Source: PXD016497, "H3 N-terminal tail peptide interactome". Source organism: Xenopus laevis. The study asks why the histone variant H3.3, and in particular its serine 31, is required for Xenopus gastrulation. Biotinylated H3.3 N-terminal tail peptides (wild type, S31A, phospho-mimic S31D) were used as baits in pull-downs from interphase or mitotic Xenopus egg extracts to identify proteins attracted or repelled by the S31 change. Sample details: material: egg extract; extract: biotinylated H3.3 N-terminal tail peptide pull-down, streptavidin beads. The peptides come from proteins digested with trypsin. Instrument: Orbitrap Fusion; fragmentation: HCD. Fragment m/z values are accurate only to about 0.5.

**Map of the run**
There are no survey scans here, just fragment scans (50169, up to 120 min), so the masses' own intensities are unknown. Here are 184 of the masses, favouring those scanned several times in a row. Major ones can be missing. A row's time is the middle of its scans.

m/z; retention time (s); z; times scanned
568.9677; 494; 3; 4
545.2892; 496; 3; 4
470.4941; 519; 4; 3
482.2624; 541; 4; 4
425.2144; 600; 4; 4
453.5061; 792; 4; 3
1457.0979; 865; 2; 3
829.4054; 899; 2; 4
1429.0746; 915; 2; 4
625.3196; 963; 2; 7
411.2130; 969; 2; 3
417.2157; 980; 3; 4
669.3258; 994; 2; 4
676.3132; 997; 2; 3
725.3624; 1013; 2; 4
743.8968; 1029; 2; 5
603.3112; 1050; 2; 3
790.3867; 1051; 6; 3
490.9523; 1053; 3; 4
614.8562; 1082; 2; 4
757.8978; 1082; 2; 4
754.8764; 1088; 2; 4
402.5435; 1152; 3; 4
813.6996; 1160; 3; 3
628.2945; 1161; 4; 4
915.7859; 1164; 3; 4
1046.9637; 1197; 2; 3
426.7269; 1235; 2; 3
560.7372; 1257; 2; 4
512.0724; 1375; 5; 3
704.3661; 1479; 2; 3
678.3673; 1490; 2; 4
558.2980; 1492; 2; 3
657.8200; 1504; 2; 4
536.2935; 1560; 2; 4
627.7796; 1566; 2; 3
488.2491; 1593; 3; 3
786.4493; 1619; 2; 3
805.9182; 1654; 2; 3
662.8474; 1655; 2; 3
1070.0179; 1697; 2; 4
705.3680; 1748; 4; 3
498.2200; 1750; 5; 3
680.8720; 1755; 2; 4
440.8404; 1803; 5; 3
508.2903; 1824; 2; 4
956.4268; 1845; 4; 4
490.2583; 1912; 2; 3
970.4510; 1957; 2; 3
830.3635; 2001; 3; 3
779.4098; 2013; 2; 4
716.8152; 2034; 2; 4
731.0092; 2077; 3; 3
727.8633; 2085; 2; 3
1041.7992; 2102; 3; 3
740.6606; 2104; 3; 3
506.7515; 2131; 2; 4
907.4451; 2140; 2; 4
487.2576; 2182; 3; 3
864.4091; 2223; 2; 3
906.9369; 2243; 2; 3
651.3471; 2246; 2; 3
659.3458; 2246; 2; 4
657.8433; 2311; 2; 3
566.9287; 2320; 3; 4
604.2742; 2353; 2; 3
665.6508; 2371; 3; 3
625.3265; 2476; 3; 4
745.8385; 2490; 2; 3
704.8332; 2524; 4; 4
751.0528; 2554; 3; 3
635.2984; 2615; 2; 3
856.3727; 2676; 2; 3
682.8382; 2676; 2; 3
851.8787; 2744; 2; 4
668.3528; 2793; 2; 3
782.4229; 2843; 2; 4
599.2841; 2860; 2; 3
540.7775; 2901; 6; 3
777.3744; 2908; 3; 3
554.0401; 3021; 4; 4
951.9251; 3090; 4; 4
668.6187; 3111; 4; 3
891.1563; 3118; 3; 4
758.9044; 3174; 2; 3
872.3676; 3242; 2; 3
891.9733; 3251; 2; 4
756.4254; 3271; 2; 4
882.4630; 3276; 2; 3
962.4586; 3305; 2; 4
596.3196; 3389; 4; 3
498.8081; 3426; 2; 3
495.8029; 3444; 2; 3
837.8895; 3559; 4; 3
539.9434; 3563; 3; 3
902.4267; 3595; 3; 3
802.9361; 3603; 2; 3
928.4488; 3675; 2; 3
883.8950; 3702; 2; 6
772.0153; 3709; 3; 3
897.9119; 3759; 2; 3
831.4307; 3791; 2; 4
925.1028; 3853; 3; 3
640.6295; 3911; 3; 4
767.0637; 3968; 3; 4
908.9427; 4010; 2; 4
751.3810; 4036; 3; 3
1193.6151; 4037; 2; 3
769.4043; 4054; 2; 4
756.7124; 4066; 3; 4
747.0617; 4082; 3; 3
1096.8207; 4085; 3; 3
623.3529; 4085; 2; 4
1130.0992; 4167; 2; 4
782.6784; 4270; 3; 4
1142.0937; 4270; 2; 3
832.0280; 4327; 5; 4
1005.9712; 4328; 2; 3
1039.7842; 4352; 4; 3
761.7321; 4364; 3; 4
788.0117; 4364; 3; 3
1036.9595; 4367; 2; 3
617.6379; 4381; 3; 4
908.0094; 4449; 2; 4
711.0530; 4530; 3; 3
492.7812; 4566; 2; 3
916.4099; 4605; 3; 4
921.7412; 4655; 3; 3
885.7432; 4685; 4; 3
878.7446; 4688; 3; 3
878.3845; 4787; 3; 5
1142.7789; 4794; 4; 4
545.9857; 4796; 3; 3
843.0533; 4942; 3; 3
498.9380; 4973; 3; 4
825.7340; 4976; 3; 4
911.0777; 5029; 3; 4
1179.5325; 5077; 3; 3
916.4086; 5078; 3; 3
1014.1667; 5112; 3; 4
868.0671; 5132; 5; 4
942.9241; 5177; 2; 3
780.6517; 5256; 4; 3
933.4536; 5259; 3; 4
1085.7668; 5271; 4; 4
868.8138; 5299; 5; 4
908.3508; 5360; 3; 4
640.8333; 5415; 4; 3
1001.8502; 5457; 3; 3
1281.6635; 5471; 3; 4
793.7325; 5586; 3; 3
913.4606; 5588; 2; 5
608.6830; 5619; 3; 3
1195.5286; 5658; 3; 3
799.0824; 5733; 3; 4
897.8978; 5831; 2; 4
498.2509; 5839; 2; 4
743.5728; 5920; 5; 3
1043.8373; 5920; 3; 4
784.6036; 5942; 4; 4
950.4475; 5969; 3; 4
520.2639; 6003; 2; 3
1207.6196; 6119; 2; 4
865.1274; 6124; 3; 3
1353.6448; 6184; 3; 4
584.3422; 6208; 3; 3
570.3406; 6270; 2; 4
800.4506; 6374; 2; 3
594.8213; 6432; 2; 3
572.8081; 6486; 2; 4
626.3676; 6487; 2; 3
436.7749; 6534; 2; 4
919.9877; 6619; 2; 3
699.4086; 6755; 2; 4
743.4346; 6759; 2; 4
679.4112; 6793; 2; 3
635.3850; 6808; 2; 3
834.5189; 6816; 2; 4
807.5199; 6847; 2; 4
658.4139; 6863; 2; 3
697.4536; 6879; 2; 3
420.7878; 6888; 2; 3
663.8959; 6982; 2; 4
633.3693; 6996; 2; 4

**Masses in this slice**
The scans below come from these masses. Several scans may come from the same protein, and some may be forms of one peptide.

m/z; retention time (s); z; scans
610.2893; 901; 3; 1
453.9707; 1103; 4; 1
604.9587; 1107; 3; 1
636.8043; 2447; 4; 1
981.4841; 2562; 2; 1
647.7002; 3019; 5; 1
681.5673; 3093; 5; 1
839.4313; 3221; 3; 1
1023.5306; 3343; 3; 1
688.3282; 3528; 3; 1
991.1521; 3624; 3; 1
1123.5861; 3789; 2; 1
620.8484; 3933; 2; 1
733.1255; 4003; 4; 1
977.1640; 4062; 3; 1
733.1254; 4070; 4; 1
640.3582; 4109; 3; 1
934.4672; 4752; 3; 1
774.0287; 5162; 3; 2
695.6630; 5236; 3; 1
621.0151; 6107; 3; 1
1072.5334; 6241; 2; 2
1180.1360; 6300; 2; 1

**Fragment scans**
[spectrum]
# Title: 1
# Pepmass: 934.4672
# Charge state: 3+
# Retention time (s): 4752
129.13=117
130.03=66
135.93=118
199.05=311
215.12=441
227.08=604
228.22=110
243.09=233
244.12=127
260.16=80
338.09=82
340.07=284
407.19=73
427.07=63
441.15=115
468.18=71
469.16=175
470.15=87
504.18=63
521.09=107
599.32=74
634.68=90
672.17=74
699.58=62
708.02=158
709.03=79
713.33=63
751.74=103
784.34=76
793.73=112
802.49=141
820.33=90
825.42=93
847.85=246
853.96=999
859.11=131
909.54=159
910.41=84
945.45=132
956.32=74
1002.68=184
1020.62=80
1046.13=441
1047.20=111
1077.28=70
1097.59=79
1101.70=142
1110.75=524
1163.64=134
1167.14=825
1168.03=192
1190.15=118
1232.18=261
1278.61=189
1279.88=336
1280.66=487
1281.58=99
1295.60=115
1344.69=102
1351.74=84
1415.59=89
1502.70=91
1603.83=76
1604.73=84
Assigned peaks: y1-H2O = 129.13, a2 = 215.12, b2 = 243.09, y2 = 260.16, b3 = 340.07, y3 = 407.19, a4 = 441.15, b4 = 469.16, y4-NH3 = 504.18, y14++ = 751.74, y15++ = 802.49, b15++ = 820.33, y24+++ = 853.96, y16++ = 859.11, y17++ = 909.54, y18++ = 945.45, a9 = 956.32, y19++ = 1002.68, y20++ = 1046.13, y21-H2O++ = 1101.70, y21++ = 1110.75, y11 = 1163.64, y22++ = 1167.14, y12 = 1278.61, y24++ = 1279.88, y25++ = 1344.69, y13 = 1415.59, y14 = 1502.70, y15 = 1603.83, y15 13C = 1604.73
Proposed peptide: IEPELESDATITSHDGSTNGLINFIK
Confidence: very strong
Source protein: Glucose-6-phosphate isomerase (gpi.S, Q6GP33)

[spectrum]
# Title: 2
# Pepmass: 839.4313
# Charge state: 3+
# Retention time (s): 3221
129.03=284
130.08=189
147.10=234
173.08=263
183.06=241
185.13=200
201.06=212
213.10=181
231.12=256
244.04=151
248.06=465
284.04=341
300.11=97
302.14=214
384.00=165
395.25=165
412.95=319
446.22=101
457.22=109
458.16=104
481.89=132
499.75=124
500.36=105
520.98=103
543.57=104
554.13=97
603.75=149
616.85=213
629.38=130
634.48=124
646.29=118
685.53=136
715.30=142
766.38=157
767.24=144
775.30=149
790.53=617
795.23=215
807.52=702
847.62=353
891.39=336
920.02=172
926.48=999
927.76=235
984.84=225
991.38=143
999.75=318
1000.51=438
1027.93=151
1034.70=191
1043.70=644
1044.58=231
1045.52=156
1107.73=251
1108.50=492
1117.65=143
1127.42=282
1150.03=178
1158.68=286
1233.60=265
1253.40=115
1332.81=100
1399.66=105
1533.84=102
Assigned peaks: y1-H2O = 129.03, y1 = 147.10, a2 = 173.08, b2-H2O = 183.06, b2 = 201.06, y2-NH3 = 231.12, y2 = 248.06, b3-H2O = 284.04, b3 = 302.14, y9++ or y12+++ = 457.22, y11++ = 616.85, y6-NH3 = 629.38, y6 = 646.29, y12++ = 685.53, b13-H2O++ = 715.30, y14++ = 790.53, y15++ = 847.62, y16++ or b16-H2O++ = 891.39, y17++ = 926.48, y18++ = 1000.51, y19-H2O++ or b10 = 1034.70, y19++ = 1043.70, y20++ = 1108.50, y21++ = 1158.68
Proposed peptide: EATESFASNPIHYRPVAVALDTK
Confidence: very strong
Source protein: a variant or close relative of Pyruvate kinase PKM (pkm, Q92122)

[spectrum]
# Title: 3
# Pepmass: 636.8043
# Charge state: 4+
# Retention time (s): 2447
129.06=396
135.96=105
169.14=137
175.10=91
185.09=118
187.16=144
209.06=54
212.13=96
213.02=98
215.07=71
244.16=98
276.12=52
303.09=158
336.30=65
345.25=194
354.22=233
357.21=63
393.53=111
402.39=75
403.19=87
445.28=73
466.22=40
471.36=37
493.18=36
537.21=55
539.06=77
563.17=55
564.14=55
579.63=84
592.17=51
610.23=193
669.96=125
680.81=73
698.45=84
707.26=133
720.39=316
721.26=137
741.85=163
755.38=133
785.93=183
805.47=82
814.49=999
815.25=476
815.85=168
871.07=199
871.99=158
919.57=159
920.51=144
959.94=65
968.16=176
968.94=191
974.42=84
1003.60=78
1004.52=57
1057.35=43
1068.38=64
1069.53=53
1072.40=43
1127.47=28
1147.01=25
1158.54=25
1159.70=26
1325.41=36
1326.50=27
Assigned peaks: Imm-Y = 135.96, y1 = 175.10, y2 = 303.09, b8++ = 354.22, b6 = 539.06, y4 = 563.17, b7-H2O = 592.17, b7 = 610.23, y10++ = 669.96, b8 = 707.26, y11++ = 720.39, y12++ = 785.93, y13-H2O++ = 805.47, y13++ = 814.49, y14++ = 871.07, y15++ = 919.57, y16++ = 968.16, b11 = 974.42, y17++ = 1003.60, y8 = 1068.38, y8 13C = 1069.53
Proposed peptide: SGSGLHAPPLGMTNRPNMYMEQR
Confidence: very strong
Source protein: Eukaryotic translation initiation factor 4E nuclear import factor 1 S homeolog isoform X1 (eif4enif1.S, A0A8J1LRY4)

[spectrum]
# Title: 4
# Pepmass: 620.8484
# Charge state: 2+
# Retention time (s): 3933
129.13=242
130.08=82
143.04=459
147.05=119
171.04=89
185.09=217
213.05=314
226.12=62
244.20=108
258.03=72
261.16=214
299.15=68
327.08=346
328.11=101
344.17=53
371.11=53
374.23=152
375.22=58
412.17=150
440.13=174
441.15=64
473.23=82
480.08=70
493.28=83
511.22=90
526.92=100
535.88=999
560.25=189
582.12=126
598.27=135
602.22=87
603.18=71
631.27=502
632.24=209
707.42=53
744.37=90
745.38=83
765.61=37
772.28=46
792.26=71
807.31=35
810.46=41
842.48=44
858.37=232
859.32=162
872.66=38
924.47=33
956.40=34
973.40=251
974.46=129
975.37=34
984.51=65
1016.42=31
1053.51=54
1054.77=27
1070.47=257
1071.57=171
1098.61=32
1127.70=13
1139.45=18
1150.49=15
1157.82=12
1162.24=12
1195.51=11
Assigned peaks: a2 = 143.04, y1 = 147.05, b2 = 171.04, y2 = 261.16, y3 = 374.23, y4 = 473.23, b5-NH3 = 480.08, y10-H2O++ = 526.92, y10++ = 535.88, y5 = 560.25, y6 = 631.27, y6 13C = 632.24, y7 = 744.37, y8 = 858.37, y8 13C = 859.32, y9-NH3 = 956.40, y9 = 973.40, y9 13C = 974.46, y10-NH3 = 1053.51, y10 = 1070.47, y10 13C = 1071.57
Proposed peptide: GLPDNIASVLNK
Confidence: very strong
Source protein: UTP--glucose-1-phosphate uridylyltransferase (XELAEV_18026509mg, A0A974CVQ8)

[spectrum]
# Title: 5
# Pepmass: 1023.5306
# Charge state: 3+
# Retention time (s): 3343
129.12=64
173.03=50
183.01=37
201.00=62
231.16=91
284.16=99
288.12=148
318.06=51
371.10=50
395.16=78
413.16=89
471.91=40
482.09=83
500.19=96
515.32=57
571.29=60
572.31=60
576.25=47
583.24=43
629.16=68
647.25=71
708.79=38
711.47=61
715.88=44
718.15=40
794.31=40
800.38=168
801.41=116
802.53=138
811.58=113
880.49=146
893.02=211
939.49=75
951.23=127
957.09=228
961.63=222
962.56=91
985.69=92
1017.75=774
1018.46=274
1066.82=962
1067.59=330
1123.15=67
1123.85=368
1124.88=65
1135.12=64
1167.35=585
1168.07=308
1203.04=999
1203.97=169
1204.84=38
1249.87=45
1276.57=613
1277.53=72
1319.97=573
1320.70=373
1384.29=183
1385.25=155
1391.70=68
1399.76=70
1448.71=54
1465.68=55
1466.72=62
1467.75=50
Against scan 2, the neutral mass is about 552.30 Da heavier. Shared peaks include scan 2's b2. Shifted by that mass, divided by the ion's charge: that scan's y2 to 800.38 (y7 here), y11++ to 893.02 (y16++ here), y12++ to 961.63 (y17++ here), y14++ to 1066.82 (y19++ here), y15++ to 1123.85 (y20++ here).
Assigned peaks: a2 = 173.03, b2-H2O = 183.01, b2 = 201.00, b3-H2O = 284.16, y2 = 288.12, b4-H2O = 413.16, b5-H2O = 500.19, y5 = 571.29, b6-H2O = 647.25, y19+++ = 711.47, y7 = 800.38, b14++ or y15-H2O++ = 802.53, y15++ = 811.58, y24+++ = 880.49, y16++ = 893.02, y26-H2O+++ or y26-NH3+++ = 951.23, y26+++ = 957.09, y17++ = 961.63, b18++ = 985.69, precursor-H2O+++ = 1017.75, y18++ = 1018.46, y19++ = 1066.82, y20++ = 1123.85, b21++ = 1135.12, y21++ = 1167.35, y22++ = 1203.04, b23++ = 1249.87, y23++ = 1276.57, y24++ = 1319.97, y25++ = 1384.29, y14 = 1465.68, y14 13C = 1466.72
Proposed peptide: EATESFASNPIHYRPVAVALDTKGPEIR
Confidence: very strong
Source protein: a variant or close relative of Pyruvate kinase PKM (pkm, Q92122)

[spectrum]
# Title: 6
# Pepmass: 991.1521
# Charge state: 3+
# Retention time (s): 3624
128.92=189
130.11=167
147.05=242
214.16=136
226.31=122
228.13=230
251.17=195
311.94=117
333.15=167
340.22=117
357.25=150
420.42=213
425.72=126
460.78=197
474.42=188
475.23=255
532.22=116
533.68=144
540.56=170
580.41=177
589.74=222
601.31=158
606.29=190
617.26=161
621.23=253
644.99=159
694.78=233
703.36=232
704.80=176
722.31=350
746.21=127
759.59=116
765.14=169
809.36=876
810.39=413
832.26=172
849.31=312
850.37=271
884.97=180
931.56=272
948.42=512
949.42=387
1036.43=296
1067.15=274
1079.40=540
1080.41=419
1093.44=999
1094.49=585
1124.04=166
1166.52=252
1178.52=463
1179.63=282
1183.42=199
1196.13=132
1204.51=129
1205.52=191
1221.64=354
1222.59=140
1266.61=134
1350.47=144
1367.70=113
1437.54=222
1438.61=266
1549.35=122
Assigned peaks: y1 = 147.05, y2-H2O = 228.13, b2 = 251.17, y3 = 333.15, b4-H2O or b8++ = 475.23, b10++ = 589.74, b5 = 606.29, y6 = 621.23, b12++ or b6-NH3 = 703.36, y7 = 722.31, y8 = 809.36, y8 13C = 810.39, b7 = 849.31, b8 = 948.42, b8 13C = 949.42, y10 = 1036.43, b9 = 1079.40, b9 13C = 1080.41, y11 = 1093.44, y11 13C = 1094.49, b10 = 1178.52, b10 13C = 1179.63, y22++ = 1183.42, y12-NH3 = 1204.51, y12 = 1221.64, y12 13C = 1222.59, y13 = 1350.47, y14 = 1437.54
Proposed peptide: LHQNLNEVMVNLESEQGNLSTNSSSVK
Confidence: very strong
Source protein: Myc box-dependent-interacting protein 1 (bin1.S, A0A8J1LVQ7)

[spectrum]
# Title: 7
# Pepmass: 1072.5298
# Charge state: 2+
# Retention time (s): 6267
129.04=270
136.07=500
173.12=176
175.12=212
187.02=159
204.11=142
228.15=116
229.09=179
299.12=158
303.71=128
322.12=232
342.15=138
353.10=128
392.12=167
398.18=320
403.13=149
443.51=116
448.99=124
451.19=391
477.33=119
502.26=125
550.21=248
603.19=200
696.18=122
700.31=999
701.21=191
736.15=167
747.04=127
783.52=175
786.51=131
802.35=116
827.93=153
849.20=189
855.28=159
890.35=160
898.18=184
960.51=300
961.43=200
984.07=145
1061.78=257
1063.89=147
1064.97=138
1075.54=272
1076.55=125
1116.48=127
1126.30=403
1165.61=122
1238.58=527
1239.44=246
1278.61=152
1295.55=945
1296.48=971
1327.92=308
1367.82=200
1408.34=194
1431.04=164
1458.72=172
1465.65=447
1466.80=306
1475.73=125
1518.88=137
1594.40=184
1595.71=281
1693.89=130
Assigned peaks: Imm-Y = 136.07, y1 = 175.12, b3 = 322.12, y3 = 403.13, b4 = 451.19, y4 = 502.26, b5 = 550.21, y5 = 603.19, y6 = 700.31, y6 13C = 701.21, b7 = 736.15, b8 = 849.20, y8 = 960.51, y8 13C = 961.43, y9 = 1075.54, y9 13C = 1076.55, y10 = 1238.58, y10 13C = 1239.44, y11-NH3 = 1278.61, y11 = 1295.55, y13 = 1465.65, y13 13C = 1466.80, y15 = 1693.89
Proposed peptide: TGYEVEGIGYDFIPTVLDR
Confidence: very strong
Source protein: Cystathionine beta-synthase (cbs.L, Q7ZXW6)

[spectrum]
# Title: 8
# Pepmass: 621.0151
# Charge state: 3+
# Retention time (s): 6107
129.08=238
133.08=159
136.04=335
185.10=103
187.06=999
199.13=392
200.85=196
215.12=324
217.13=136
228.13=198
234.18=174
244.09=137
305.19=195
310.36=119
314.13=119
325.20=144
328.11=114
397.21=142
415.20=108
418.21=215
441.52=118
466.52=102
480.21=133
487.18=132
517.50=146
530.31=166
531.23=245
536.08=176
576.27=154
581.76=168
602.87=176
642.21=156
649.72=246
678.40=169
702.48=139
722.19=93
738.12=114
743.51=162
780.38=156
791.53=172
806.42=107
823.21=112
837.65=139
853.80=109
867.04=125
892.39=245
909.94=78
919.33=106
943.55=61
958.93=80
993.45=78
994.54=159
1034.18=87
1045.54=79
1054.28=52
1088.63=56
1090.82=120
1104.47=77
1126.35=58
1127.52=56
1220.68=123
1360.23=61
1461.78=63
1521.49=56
Assigned peaks: y1-H2O = 129.08, a2 = 187.06, b4-H2O++ = 199.13, b2 = 215.12, y2-NH3 = 217.13, y2 = 234.18, y3 = 305.19, b4-H2O = 397.21, b4 = 415.20, y4 = 418.21, y5 = 531.23, b10++ = 536.08, b6 = 642.21, y6 = 678.40, y7 = 791.53, y8 = 892.39, y9 = 993.45
Proposed peptide: TLAELNPETTLFIIASK
Confidence: very strong
Source protein: Glucose-6-phosphate isomerase (gpi.S, Q6GP33)

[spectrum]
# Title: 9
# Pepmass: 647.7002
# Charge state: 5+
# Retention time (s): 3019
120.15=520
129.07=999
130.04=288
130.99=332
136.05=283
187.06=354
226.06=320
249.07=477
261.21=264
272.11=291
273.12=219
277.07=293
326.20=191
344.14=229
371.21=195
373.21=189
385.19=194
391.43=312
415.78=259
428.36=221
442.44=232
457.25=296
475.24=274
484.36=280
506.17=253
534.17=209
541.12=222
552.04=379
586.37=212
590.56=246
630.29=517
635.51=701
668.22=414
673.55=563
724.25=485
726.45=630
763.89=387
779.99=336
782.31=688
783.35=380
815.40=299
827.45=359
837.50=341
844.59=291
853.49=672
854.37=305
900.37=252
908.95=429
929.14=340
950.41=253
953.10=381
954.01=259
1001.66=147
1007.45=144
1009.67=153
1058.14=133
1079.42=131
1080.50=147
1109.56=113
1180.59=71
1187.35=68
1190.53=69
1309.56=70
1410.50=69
Assigned peaks: -
Proposed peptide: unidentified

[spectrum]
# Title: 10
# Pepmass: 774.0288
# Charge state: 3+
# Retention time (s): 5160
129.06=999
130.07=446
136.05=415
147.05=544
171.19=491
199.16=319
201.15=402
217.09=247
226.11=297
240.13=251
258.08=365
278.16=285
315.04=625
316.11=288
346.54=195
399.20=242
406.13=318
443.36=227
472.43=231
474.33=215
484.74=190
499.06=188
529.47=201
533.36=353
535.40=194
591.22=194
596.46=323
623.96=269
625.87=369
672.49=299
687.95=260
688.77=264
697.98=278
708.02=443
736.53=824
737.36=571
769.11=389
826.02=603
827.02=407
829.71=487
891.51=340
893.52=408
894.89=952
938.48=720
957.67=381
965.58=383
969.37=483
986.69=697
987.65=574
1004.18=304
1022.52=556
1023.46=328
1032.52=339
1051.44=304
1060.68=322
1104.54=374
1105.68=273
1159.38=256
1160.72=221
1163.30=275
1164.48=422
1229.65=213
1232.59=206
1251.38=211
Assigned peaks: y1-H2O = 129.06, y1 = 147.05, b2 = 201.15, b3-H2O = 240.13, b3 = 258.08, y2 = 278.16, b4 = 315.04, y4 = 406.13, b13+++ = 472.43, y5 = 535.40, y11++ = 623.96, y16+++ = 625.87, y12++ or y18+++ = 688.77, b13++ = 708.02, y20+++ = 736.53, y14++ = 826.02, b16++ = 893.52, y15++ = 894.89, b18++ = 986.69, y19++ = 1060.68, y11-NH3 = 1229.65
Proposed peptide: [Acetyl]-ASGGMSHFQEAIREELEGAMK
Confidence: very strong
Source protein: UTP--glucose-1-phosphate uridylyltransferase (XELAEV_18026509mg, A0A974CVQ8)

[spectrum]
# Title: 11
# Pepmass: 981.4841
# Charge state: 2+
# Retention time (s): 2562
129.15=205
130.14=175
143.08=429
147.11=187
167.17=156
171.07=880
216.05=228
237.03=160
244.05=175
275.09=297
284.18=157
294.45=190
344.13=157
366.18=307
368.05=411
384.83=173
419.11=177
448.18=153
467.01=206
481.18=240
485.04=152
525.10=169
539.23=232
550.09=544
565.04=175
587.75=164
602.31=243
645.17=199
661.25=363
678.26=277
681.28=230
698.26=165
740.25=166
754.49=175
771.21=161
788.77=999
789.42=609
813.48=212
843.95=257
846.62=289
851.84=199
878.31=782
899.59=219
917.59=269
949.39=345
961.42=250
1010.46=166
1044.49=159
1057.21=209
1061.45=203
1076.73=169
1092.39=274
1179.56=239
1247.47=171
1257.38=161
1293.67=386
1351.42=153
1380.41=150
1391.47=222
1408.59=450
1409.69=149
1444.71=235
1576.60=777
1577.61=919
Assigned peaks: y1-H2O = 129.15, a2 = 143.08, y1 = 147.11, b2 = 171.07, y2-NH3 = 244.05, y3-H2O = 344.13, b4-H2O = 368.05, y4 = 419.11, y5 = 550.09, y6-NH3 = 661.25, y6 = 678.26, y14++ = 740.25, y15++ = 788.77, y8 = 878.31, y10 = 1092.39, y11 = 1179.56, y12 = 1293.67, y13 = 1408.59, y13 13C = 1409.69, y15 = 1576.60, y15 13C = 1577.61
Proposed peptide: AVSQPADNSTISLQMGTNK
Confidence: very strong
Source protein: Calponin (cnn3.L, Q7ZYF5)

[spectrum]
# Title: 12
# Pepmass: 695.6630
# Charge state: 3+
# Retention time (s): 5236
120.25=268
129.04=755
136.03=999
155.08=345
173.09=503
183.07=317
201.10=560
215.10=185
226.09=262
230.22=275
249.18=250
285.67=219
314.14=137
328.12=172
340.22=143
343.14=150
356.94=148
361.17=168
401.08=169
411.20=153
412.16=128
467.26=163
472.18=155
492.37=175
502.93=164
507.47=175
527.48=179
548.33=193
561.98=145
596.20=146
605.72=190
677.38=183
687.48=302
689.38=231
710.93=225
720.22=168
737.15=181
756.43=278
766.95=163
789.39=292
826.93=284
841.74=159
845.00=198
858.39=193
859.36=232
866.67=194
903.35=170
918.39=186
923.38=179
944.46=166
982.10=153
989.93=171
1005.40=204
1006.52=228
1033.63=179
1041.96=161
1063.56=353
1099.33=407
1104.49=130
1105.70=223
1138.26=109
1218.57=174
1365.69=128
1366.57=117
Assigned peaks: Imm-F = 120.25, y1-H2O = 129.04, Imm-Y = 136.03, a2 = 173.09, b2-H2O = 183.07, b2 = 201.10, y3 = 411.20, y4 = 548.33, b11++ = 687.48, b6 = 720.22, y6 = 858.39, y7 = 1005.40, y8 = 1104.49, y9 = 1218.57, y10 = 1365.69, y10 13C = 1366.57
Proposed peptide: AEYLDQFNVFFYHYTK
Confidence: very strong
Source protein: E3 ubiquitin-protein ligase (ubr1.L, A0A8J0TKT2)

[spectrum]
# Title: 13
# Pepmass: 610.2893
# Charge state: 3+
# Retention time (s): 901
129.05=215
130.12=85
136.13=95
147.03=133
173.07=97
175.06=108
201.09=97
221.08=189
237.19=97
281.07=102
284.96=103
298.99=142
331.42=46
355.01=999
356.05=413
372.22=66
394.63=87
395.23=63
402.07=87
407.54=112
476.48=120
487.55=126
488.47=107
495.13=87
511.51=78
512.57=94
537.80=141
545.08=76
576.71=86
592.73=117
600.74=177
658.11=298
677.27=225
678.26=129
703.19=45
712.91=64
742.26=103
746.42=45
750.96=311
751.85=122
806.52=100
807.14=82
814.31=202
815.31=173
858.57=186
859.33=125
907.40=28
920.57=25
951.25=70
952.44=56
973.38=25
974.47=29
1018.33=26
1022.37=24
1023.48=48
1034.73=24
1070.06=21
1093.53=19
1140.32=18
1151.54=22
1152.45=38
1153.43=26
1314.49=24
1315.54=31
Assigned peaks: Imm-Y = 136.13, a2 = 173.07, y1 = 175.06, b2 = 201.09, y3-H2O = 402.07, y7++ = 407.54, y8++ = 476.48, b9++ or y10++ = 576.71, y11++ = 658.11, y6 = 677.27, y12++ = 750.96, b6 = 807.14, y7 = 814.31, y14++ = 858.57, y8 = 951.25, y9 = 1022.37, y10 = 1151.54, b9 = 1152.45, b9 13C = 1153.43, y11 = 1314.49
Proposed peptide: LSQWYEAHHGSLNMR
Confidence: moderate
Close rivals: LSQWYEAHHAGLNM[Oxidation]R - very weak
Source protein: Glucose-6-phosphate isomerase (gpi.L, A0A1L8GL32), if the peptide is right

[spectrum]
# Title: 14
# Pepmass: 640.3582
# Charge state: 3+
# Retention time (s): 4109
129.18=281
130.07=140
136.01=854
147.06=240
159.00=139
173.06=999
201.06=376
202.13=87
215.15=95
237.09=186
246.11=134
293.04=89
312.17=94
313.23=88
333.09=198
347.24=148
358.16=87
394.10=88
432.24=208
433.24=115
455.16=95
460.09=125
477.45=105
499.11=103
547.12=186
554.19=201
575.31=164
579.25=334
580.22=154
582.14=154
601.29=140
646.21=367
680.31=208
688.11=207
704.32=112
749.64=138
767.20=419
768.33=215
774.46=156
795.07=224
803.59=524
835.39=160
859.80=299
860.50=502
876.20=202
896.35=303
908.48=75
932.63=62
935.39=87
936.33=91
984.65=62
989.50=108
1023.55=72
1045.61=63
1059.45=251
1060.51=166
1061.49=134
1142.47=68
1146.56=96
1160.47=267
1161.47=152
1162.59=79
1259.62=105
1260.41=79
Assigned peaks: y1 = 147.06, a2 = 173.06, b2 = 201.06, y2 = 246.11, y3 = 347.24, y5 = 575.31, y14++ = 803.59, y7 = 835.39, y15++ = 859.80, y8 = 936.33
Proposed peptide: SLIGVRNENTFLDLTVK
Confidence: very strong
Source protein: UTP--glucose-1-phosphate uridylyltransferase (XELAEV_18026509mg, A0A974CVQ8)

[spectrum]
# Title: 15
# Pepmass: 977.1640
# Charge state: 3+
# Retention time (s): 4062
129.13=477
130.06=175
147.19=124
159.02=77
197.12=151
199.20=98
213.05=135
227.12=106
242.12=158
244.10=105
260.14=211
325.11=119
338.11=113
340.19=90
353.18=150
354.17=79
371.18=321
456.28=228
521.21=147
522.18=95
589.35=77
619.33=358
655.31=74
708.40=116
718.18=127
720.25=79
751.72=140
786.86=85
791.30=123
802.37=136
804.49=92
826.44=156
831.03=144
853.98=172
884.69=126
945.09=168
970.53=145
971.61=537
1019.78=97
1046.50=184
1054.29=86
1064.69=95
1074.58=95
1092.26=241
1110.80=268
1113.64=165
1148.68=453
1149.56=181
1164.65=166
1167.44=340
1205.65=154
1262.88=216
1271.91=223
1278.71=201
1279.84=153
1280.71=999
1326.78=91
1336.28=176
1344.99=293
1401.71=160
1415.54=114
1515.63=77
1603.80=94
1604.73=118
Against scan 1, this peptide measures about 128.09 Da heavier. Recurring here: that scan's y15, y15++, y18++, y20++, y21++, y22++, y24+++ and y25++. Shifted by that mass: scan 1's b2 to 371.18 (b3 here).
Assigned peaks: y1-H2O = 129.13, y1 = 147.19, b2 = 242.12, y2 = 260.14, b3-H2O = 353.18, b3 = 371.18, y4 = 521.21, y13++ = 708.40, y14++ = 751.72, y15++ = 802.37, y7 = 804.49, b15++ = 826.44, y24+++ = 853.98, y18++ = 945.09, y9 = 1019.78, y20++ = 1046.50, b21++ = 1092.26, y21++ = 1110.80, b22++ = 1148.68, y22++ = 1167.44, y12 = 1278.71, y12 13C = 1279.84, b12 or b25-H2O++ = 1326.78, y25++ = 1344.99, y13 = 1415.54, y15 = 1603.80
Proposed peptide: KIEPELESDATITSHDGSTNGLINFIK
Confidence: very strong
Source protein: Glucose-6-phosphate isomerase (gpi.S, Q6GP33)

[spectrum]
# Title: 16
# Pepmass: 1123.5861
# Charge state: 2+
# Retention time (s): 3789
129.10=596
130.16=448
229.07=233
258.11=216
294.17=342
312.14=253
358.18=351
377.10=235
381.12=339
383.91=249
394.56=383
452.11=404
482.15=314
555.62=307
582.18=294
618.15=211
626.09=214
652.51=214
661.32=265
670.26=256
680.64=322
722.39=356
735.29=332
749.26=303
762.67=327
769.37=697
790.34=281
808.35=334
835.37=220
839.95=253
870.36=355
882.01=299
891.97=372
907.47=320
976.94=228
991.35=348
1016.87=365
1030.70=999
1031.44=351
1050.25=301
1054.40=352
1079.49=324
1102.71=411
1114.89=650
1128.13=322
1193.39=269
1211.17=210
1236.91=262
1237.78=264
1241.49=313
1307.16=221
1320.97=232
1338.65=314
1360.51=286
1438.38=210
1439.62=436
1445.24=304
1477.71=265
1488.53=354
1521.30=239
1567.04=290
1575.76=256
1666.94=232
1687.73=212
Assigned peaks: y1-H2O = 129.10, y2 = 294.17, y3 = 381.12, y4 = 452.11, b13++ = 670.26, b7 = 769.37, y8-H2O = 790.34, y8 = 808.35, y9 = 907.47, b20++ = 976.94, y20++ = 1030.70, y11 = 1079.49, precursor-H2O++ = 1114.89, y15 = 1477.71, y16-NH3 = 1575.76
Proposed peptide: VSPLTRDPTEATAVGAVEASFK
Confidence: strong
Source protein: Pyruvate kinase PKM (pkm, Q92122)

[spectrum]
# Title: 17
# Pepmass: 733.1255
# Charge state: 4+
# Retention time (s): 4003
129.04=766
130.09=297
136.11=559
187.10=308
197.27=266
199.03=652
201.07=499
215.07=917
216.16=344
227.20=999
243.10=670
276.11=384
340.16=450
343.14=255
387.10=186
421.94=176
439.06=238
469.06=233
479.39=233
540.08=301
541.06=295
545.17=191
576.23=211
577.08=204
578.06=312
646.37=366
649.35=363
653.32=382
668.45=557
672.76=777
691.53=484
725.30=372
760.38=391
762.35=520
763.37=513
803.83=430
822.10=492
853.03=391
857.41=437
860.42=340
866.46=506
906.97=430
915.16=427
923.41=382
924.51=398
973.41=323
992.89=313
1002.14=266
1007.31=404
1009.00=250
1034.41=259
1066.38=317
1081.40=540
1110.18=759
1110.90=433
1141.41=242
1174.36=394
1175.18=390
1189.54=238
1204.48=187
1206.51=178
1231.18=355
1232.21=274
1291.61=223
Compared with scan 1, the neutral mass is about 128.09 Da heavier. Recurring here: scan 1's b2, b3 and b4. Shifted by that mass, divided by the ion's charge: scan 1's y11 to 1291.61 (y12 here), y15++ to 866.46 (y16++ here), y16++ to 923.41 (y17++ here), y17++ to 973.41 (y18++ here), y18++ to 1009.00 (y19++ here).
Assigned peaks: y1-H2O = 129.04, a2 = 215.07, b2 = 243.10, b3 = 340.16, b4 = 469.06, y16+++ = 578.06, y5 = 649.35, y6 or b14++ = 762.35, y16++ = 866.46, y17++ = 923.41, y18++ = 973.41, y19++ = 1009.00, y20++ = 1066.38, y21++ = 1110.18, b22++ = 1141.41, b23-NH3++ or b23-H2O++ = 1189.54, y23++ = 1231.18, y12 = 1291.61
Proposed peptide: IEPELESDATITSHDGSTNGLINFIKK
Confidence: very strong
Source protein: Glucose-6-phosphate isomerase (gpi.S, Q6GP33)

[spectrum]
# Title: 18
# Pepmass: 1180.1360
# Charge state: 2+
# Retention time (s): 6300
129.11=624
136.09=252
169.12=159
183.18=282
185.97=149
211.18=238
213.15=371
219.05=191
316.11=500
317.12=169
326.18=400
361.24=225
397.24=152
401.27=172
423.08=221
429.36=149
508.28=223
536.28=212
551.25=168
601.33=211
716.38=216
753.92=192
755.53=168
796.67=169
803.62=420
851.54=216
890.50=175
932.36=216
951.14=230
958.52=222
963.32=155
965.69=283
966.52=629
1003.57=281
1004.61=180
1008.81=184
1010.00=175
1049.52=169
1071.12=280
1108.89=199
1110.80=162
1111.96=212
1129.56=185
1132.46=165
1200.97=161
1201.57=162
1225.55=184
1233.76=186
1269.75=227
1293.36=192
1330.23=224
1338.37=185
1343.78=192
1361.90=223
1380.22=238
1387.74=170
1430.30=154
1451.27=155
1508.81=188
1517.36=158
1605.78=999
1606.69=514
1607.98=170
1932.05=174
Assigned peaks: y1-H2O = 129.11, b2 = 219.05, b3 = 316.11, y3 = 361.24, a4 = 401.27, b4 = 429.36, b5-H2O = 508.28, y6 = 716.38, y7 or y14++ = 803.62, b8 = 851.54, y8 = 890.50, y9 = 1003.57, y9 13C = 1004.61, y19++ = 1071.12, y10 = 1132.46, y11 = 1233.76, y12-H2O = 1343.78, y12 = 1361.90, y13 = 1508.81, y14 = 1605.78, y14 13C = 1606.69
Proposed peptide: AFPLPDIPFQTELSSQQVTLK
Confidence: very strong
Source protein: Cytochrome c oxidase subunit 4 (XELAEV_18046381mg, A0A974H0J7)

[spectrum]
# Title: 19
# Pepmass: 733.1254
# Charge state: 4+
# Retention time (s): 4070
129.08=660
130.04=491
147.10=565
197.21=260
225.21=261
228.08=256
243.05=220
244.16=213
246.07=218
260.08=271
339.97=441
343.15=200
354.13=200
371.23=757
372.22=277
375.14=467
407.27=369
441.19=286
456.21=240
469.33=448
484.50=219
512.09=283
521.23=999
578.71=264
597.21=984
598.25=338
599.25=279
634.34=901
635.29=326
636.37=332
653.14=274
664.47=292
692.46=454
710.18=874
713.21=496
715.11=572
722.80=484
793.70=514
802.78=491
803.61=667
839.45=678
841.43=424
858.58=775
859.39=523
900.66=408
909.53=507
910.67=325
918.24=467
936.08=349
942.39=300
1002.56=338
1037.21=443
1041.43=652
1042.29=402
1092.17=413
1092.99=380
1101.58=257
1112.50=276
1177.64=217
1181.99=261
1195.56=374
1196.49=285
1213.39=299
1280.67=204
Same neutral mass as scan 15, at another charge and at about the same time. Recurring here: scan 15's b3, b21++, y1, y2, y4 and y15++.
Assigned peaks: y1-H2O = 129.08, y1 = 147.10, b2-NH3 = 225.21, y2-NH3 = 243.05, y2 = 260.08, a3 = 343.15, b3-NH3 = 354.13, b3 = 371.23, y3 = 407.27, y4 = 521.23, b5 = 597.21, b5 13C = 598.25, y5 = 634.34, y5 13C = 635.29, b6 = 710.18, y15++ = 802.78, b7 = 839.45, y17++ = 909.53, y8 = 918.24, y19++ = 1002.56, b9 = 1041.43, b9 13C = 1042.29, b21++ = 1092.17, y21-H2O++ = 1101.58, b10 = 1112.50, b11 = 1213.39
Proposed peptide: KIEPELESDATITSHDGSTNGLINFIK
Confidence: very strong
Source protein: Glucose-6-phosphate isomerase (gpi.S, Q6GP33)

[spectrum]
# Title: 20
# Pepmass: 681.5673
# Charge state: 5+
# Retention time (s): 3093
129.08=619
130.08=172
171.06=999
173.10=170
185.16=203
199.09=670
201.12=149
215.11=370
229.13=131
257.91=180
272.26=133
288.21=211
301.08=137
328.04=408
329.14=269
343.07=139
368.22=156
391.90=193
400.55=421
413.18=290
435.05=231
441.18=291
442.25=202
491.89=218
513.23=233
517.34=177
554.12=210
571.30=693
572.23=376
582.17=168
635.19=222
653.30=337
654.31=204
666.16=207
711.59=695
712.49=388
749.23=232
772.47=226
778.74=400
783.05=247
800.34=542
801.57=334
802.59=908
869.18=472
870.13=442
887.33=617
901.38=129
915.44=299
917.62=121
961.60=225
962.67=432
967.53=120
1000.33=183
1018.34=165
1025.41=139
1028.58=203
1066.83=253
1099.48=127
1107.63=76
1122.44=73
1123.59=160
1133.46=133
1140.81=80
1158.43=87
Assigned peaks: y2 = 288.21, b7++ or y7++ = 400.55, y5 = 571.30, b6-H2O = 653.30, y19+++ = 711.59, y21+++ = 778.74, b7 or y7 = 800.34, y24+++ or b24+++ = 869.18, b8 = 887.33, y8 = 915.44, y17++ = 961.60, b9 = 1000.33, y18++ or b18++ = 1018.34, y9 = 1028.58, y19++ = 1066.83, y10 = 1099.48, y20++ = 1123.59
Proposed peptide: NVREATESLASNPIHYRPVAVALDTKGPEIR
Confidence: very strong
Source protein: Pyruvate kinase PKM (pkm, Q92122)

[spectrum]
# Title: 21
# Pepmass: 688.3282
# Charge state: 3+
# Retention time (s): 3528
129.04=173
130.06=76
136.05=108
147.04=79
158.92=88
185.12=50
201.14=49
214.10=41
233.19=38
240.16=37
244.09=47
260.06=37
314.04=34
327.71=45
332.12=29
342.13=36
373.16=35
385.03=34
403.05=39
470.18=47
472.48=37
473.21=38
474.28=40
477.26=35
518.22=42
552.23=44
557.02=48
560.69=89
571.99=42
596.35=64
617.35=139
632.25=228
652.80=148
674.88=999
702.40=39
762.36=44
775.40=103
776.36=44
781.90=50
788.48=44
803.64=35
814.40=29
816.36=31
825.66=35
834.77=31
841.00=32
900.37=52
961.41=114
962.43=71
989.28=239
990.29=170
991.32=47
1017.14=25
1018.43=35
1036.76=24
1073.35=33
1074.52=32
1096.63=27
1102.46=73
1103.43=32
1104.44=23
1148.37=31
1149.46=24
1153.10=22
Assigned peaks: a1 or y1-H2O = 129.04, y1 = 147.04, Imm-W = 158.92, b2 = 214.10, y2 = 260.06, b4 = 342.13, y3 = 373.16, b5 = 470.18, b13++ = 702.40, y7 = 775.40, y7 13C = 776.36, y8 = 961.41, y8 13C = 962.43, b10 = 989.28, b10 13C = 990.29, b11 = 1102.46, b11 13C = 1103.43
Proposed peptide: RGAGQSDDSDIWDDTALIK
Confidence: very strong
Source protein: LOC398438 protein (LOC398438, Q7ZXB0)

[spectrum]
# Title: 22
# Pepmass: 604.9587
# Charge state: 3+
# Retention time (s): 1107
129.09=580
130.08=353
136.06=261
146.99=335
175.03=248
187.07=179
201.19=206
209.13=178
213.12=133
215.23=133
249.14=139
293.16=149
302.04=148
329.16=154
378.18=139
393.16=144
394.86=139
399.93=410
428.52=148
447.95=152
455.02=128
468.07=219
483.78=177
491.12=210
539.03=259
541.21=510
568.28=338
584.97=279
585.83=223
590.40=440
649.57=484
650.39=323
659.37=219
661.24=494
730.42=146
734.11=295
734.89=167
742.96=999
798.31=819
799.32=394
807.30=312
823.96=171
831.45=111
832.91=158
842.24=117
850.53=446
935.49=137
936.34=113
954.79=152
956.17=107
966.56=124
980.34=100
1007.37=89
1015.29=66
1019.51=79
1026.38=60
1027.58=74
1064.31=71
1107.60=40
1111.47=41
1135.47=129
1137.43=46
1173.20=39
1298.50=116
Assigned peaks: Imm-Y = 136.06, y1 = 175.03, b2 = 201.19, b3 = 329.16, y7++ = 399.93, y8++ = 468.07, y10++ = 568.28, y5 = 590.40, y11++ = 649.57, y6 = 661.24, y12++ = 742.96, y7 = 798.31, y7 13C = 799.32, b6 = 807.30, y14++ = 850.53, y8 = 935.49, b8 = 1015.29, y10 = 1135.47, y11 = 1298.50
Proposed peptide: LSQWYEAHHAGLNMR
Confidence: very strong
Source protein: Glucose-6-phosphate isomerase (gpi.S, Q6GP33)

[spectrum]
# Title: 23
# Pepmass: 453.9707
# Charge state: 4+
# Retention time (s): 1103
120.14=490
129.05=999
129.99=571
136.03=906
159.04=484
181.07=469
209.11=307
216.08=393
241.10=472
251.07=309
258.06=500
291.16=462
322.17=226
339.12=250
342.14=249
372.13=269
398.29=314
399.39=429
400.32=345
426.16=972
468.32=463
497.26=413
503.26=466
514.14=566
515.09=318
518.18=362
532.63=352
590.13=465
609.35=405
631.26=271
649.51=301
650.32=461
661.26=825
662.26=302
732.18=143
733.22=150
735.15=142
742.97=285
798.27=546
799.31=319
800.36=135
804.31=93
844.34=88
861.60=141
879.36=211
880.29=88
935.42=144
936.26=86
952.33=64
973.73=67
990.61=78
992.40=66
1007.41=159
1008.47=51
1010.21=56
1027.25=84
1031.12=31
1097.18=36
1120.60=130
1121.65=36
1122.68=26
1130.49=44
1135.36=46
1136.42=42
Same neutral mass as scan 22, in a different charge state and at about the same time. The peaks in common include scan 22's y5, y6, y7, y8, y8++, y11++ and y12++.
Assigned peaks: Imm-Y = 136.03, Imm-W = 159.04, y7++ = 399.39, y8++ = 468.32, b13+++ or y9++ = 503.26, y5 = 590.13, y11++ = 649.51, y6 = 661.26, y6 13C = 662.26, y12++ = 742.97, y7 = 798.27, y7 13C = 799.31, y8 = 935.42, y8 13C = 936.26
Proposed peptide: LSQWYEAHHAGLNMR
Confidence: very strong
Source protein: Glucose-6-phosphate isomerase (gpi.S, Q6GP33)

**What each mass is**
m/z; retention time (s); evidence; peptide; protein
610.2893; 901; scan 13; LSQWYEAHHGSLNMR (uncertain); gpi.L, if the peptide is right
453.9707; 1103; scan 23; LSQWYEAHHAGLNMR; gpi.S
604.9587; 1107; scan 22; LSQWYEAHHAGLNMR; gpi.S
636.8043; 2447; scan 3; SGSGLHAPPLGMTNRPNMYMEQR; eif4enif1.S
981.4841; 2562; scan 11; AVSQPADNSTISLQMGTNK; cnn3.L
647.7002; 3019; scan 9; unlabelled; -
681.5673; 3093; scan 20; NVREATESLASNPIHYRPVAVALDTKGPEIR; pkm
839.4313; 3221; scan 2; EATESFASNPIHYRPVAVALDTK; a variant or close relative of pkm
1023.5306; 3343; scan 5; EATESFASNPIHYRPVAVALDTKGPEIR; a variant or close relative of pkm
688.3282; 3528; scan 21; RGAGQSDDSDIWDDTALIK; LOC398438 protein (Q7ZXB0)
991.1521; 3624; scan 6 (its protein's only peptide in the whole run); LHQNLNEVMVNLESEQGNLSTNSSSVK; bin1.S (rests on one peptide)
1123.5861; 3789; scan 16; VSPLTRDPTEATAVGAVEASFK; pkm
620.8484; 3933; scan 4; GLPDNIASVLNK; UTP--glucose-1-phosphate uridylyltransferase (A0A974CVQ8)
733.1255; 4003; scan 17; IEPELESDATITSHDGSTNGLINFIKK; gpi.S
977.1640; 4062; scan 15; KIEPELESDATITSHDGSTNGLINFIK; gpi.S
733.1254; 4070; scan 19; KIEPELESDATITSHDGSTNGLINFIK; gpi.S
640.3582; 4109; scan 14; SLIGVRNENTFLDLTVK; UTP--glucose-1-phosphate uridylyltransferase (A0A974CVQ8)
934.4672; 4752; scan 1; IEPELESDATITSHDGSTNGLINFIK; gpi.S
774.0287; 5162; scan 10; [Acetyl]-ASGGMSHFQEAIREELEGAMK; UTP--glucose-1-phosphate uridylyltransferase (A0A974CVQ8)
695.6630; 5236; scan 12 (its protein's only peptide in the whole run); AEYLDQFNVFFYHYTK; ubr1.L (rests on one peptide)
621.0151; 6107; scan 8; TLAELNPETTLFIIASK; gpi.S
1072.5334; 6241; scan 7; TGYEVEGIGYDFIPTVLDR; cbs.L
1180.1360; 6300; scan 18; AFPLPDIPFQTELSSQQVTLK; Cytochrome c oxidase subunit 4 (A0A974H0J7)

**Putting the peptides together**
- Scans 1, 8, 15, 17, 19, 22 and 23: 5 peptides of Glucose-6-phosphate isomerase (gpi.S, Q6GP33). These scans cover residues 12-26, 194-210 and 523-550 of its 553 residues.
- Scans 2, 5, 16 and 20: 4 peptides of Pyruvate kinase PKM (pkm, Q92122) or of its close relatives.
- Scans 4, 10 and 14: 3 peptides of UTP--glucose-1-phosphate uridylyltransferase (XELAEV_18026509mg, A0A974CVQ8). These scans cover residues 13-33, 96-107 and 128-144 of its 508 residues.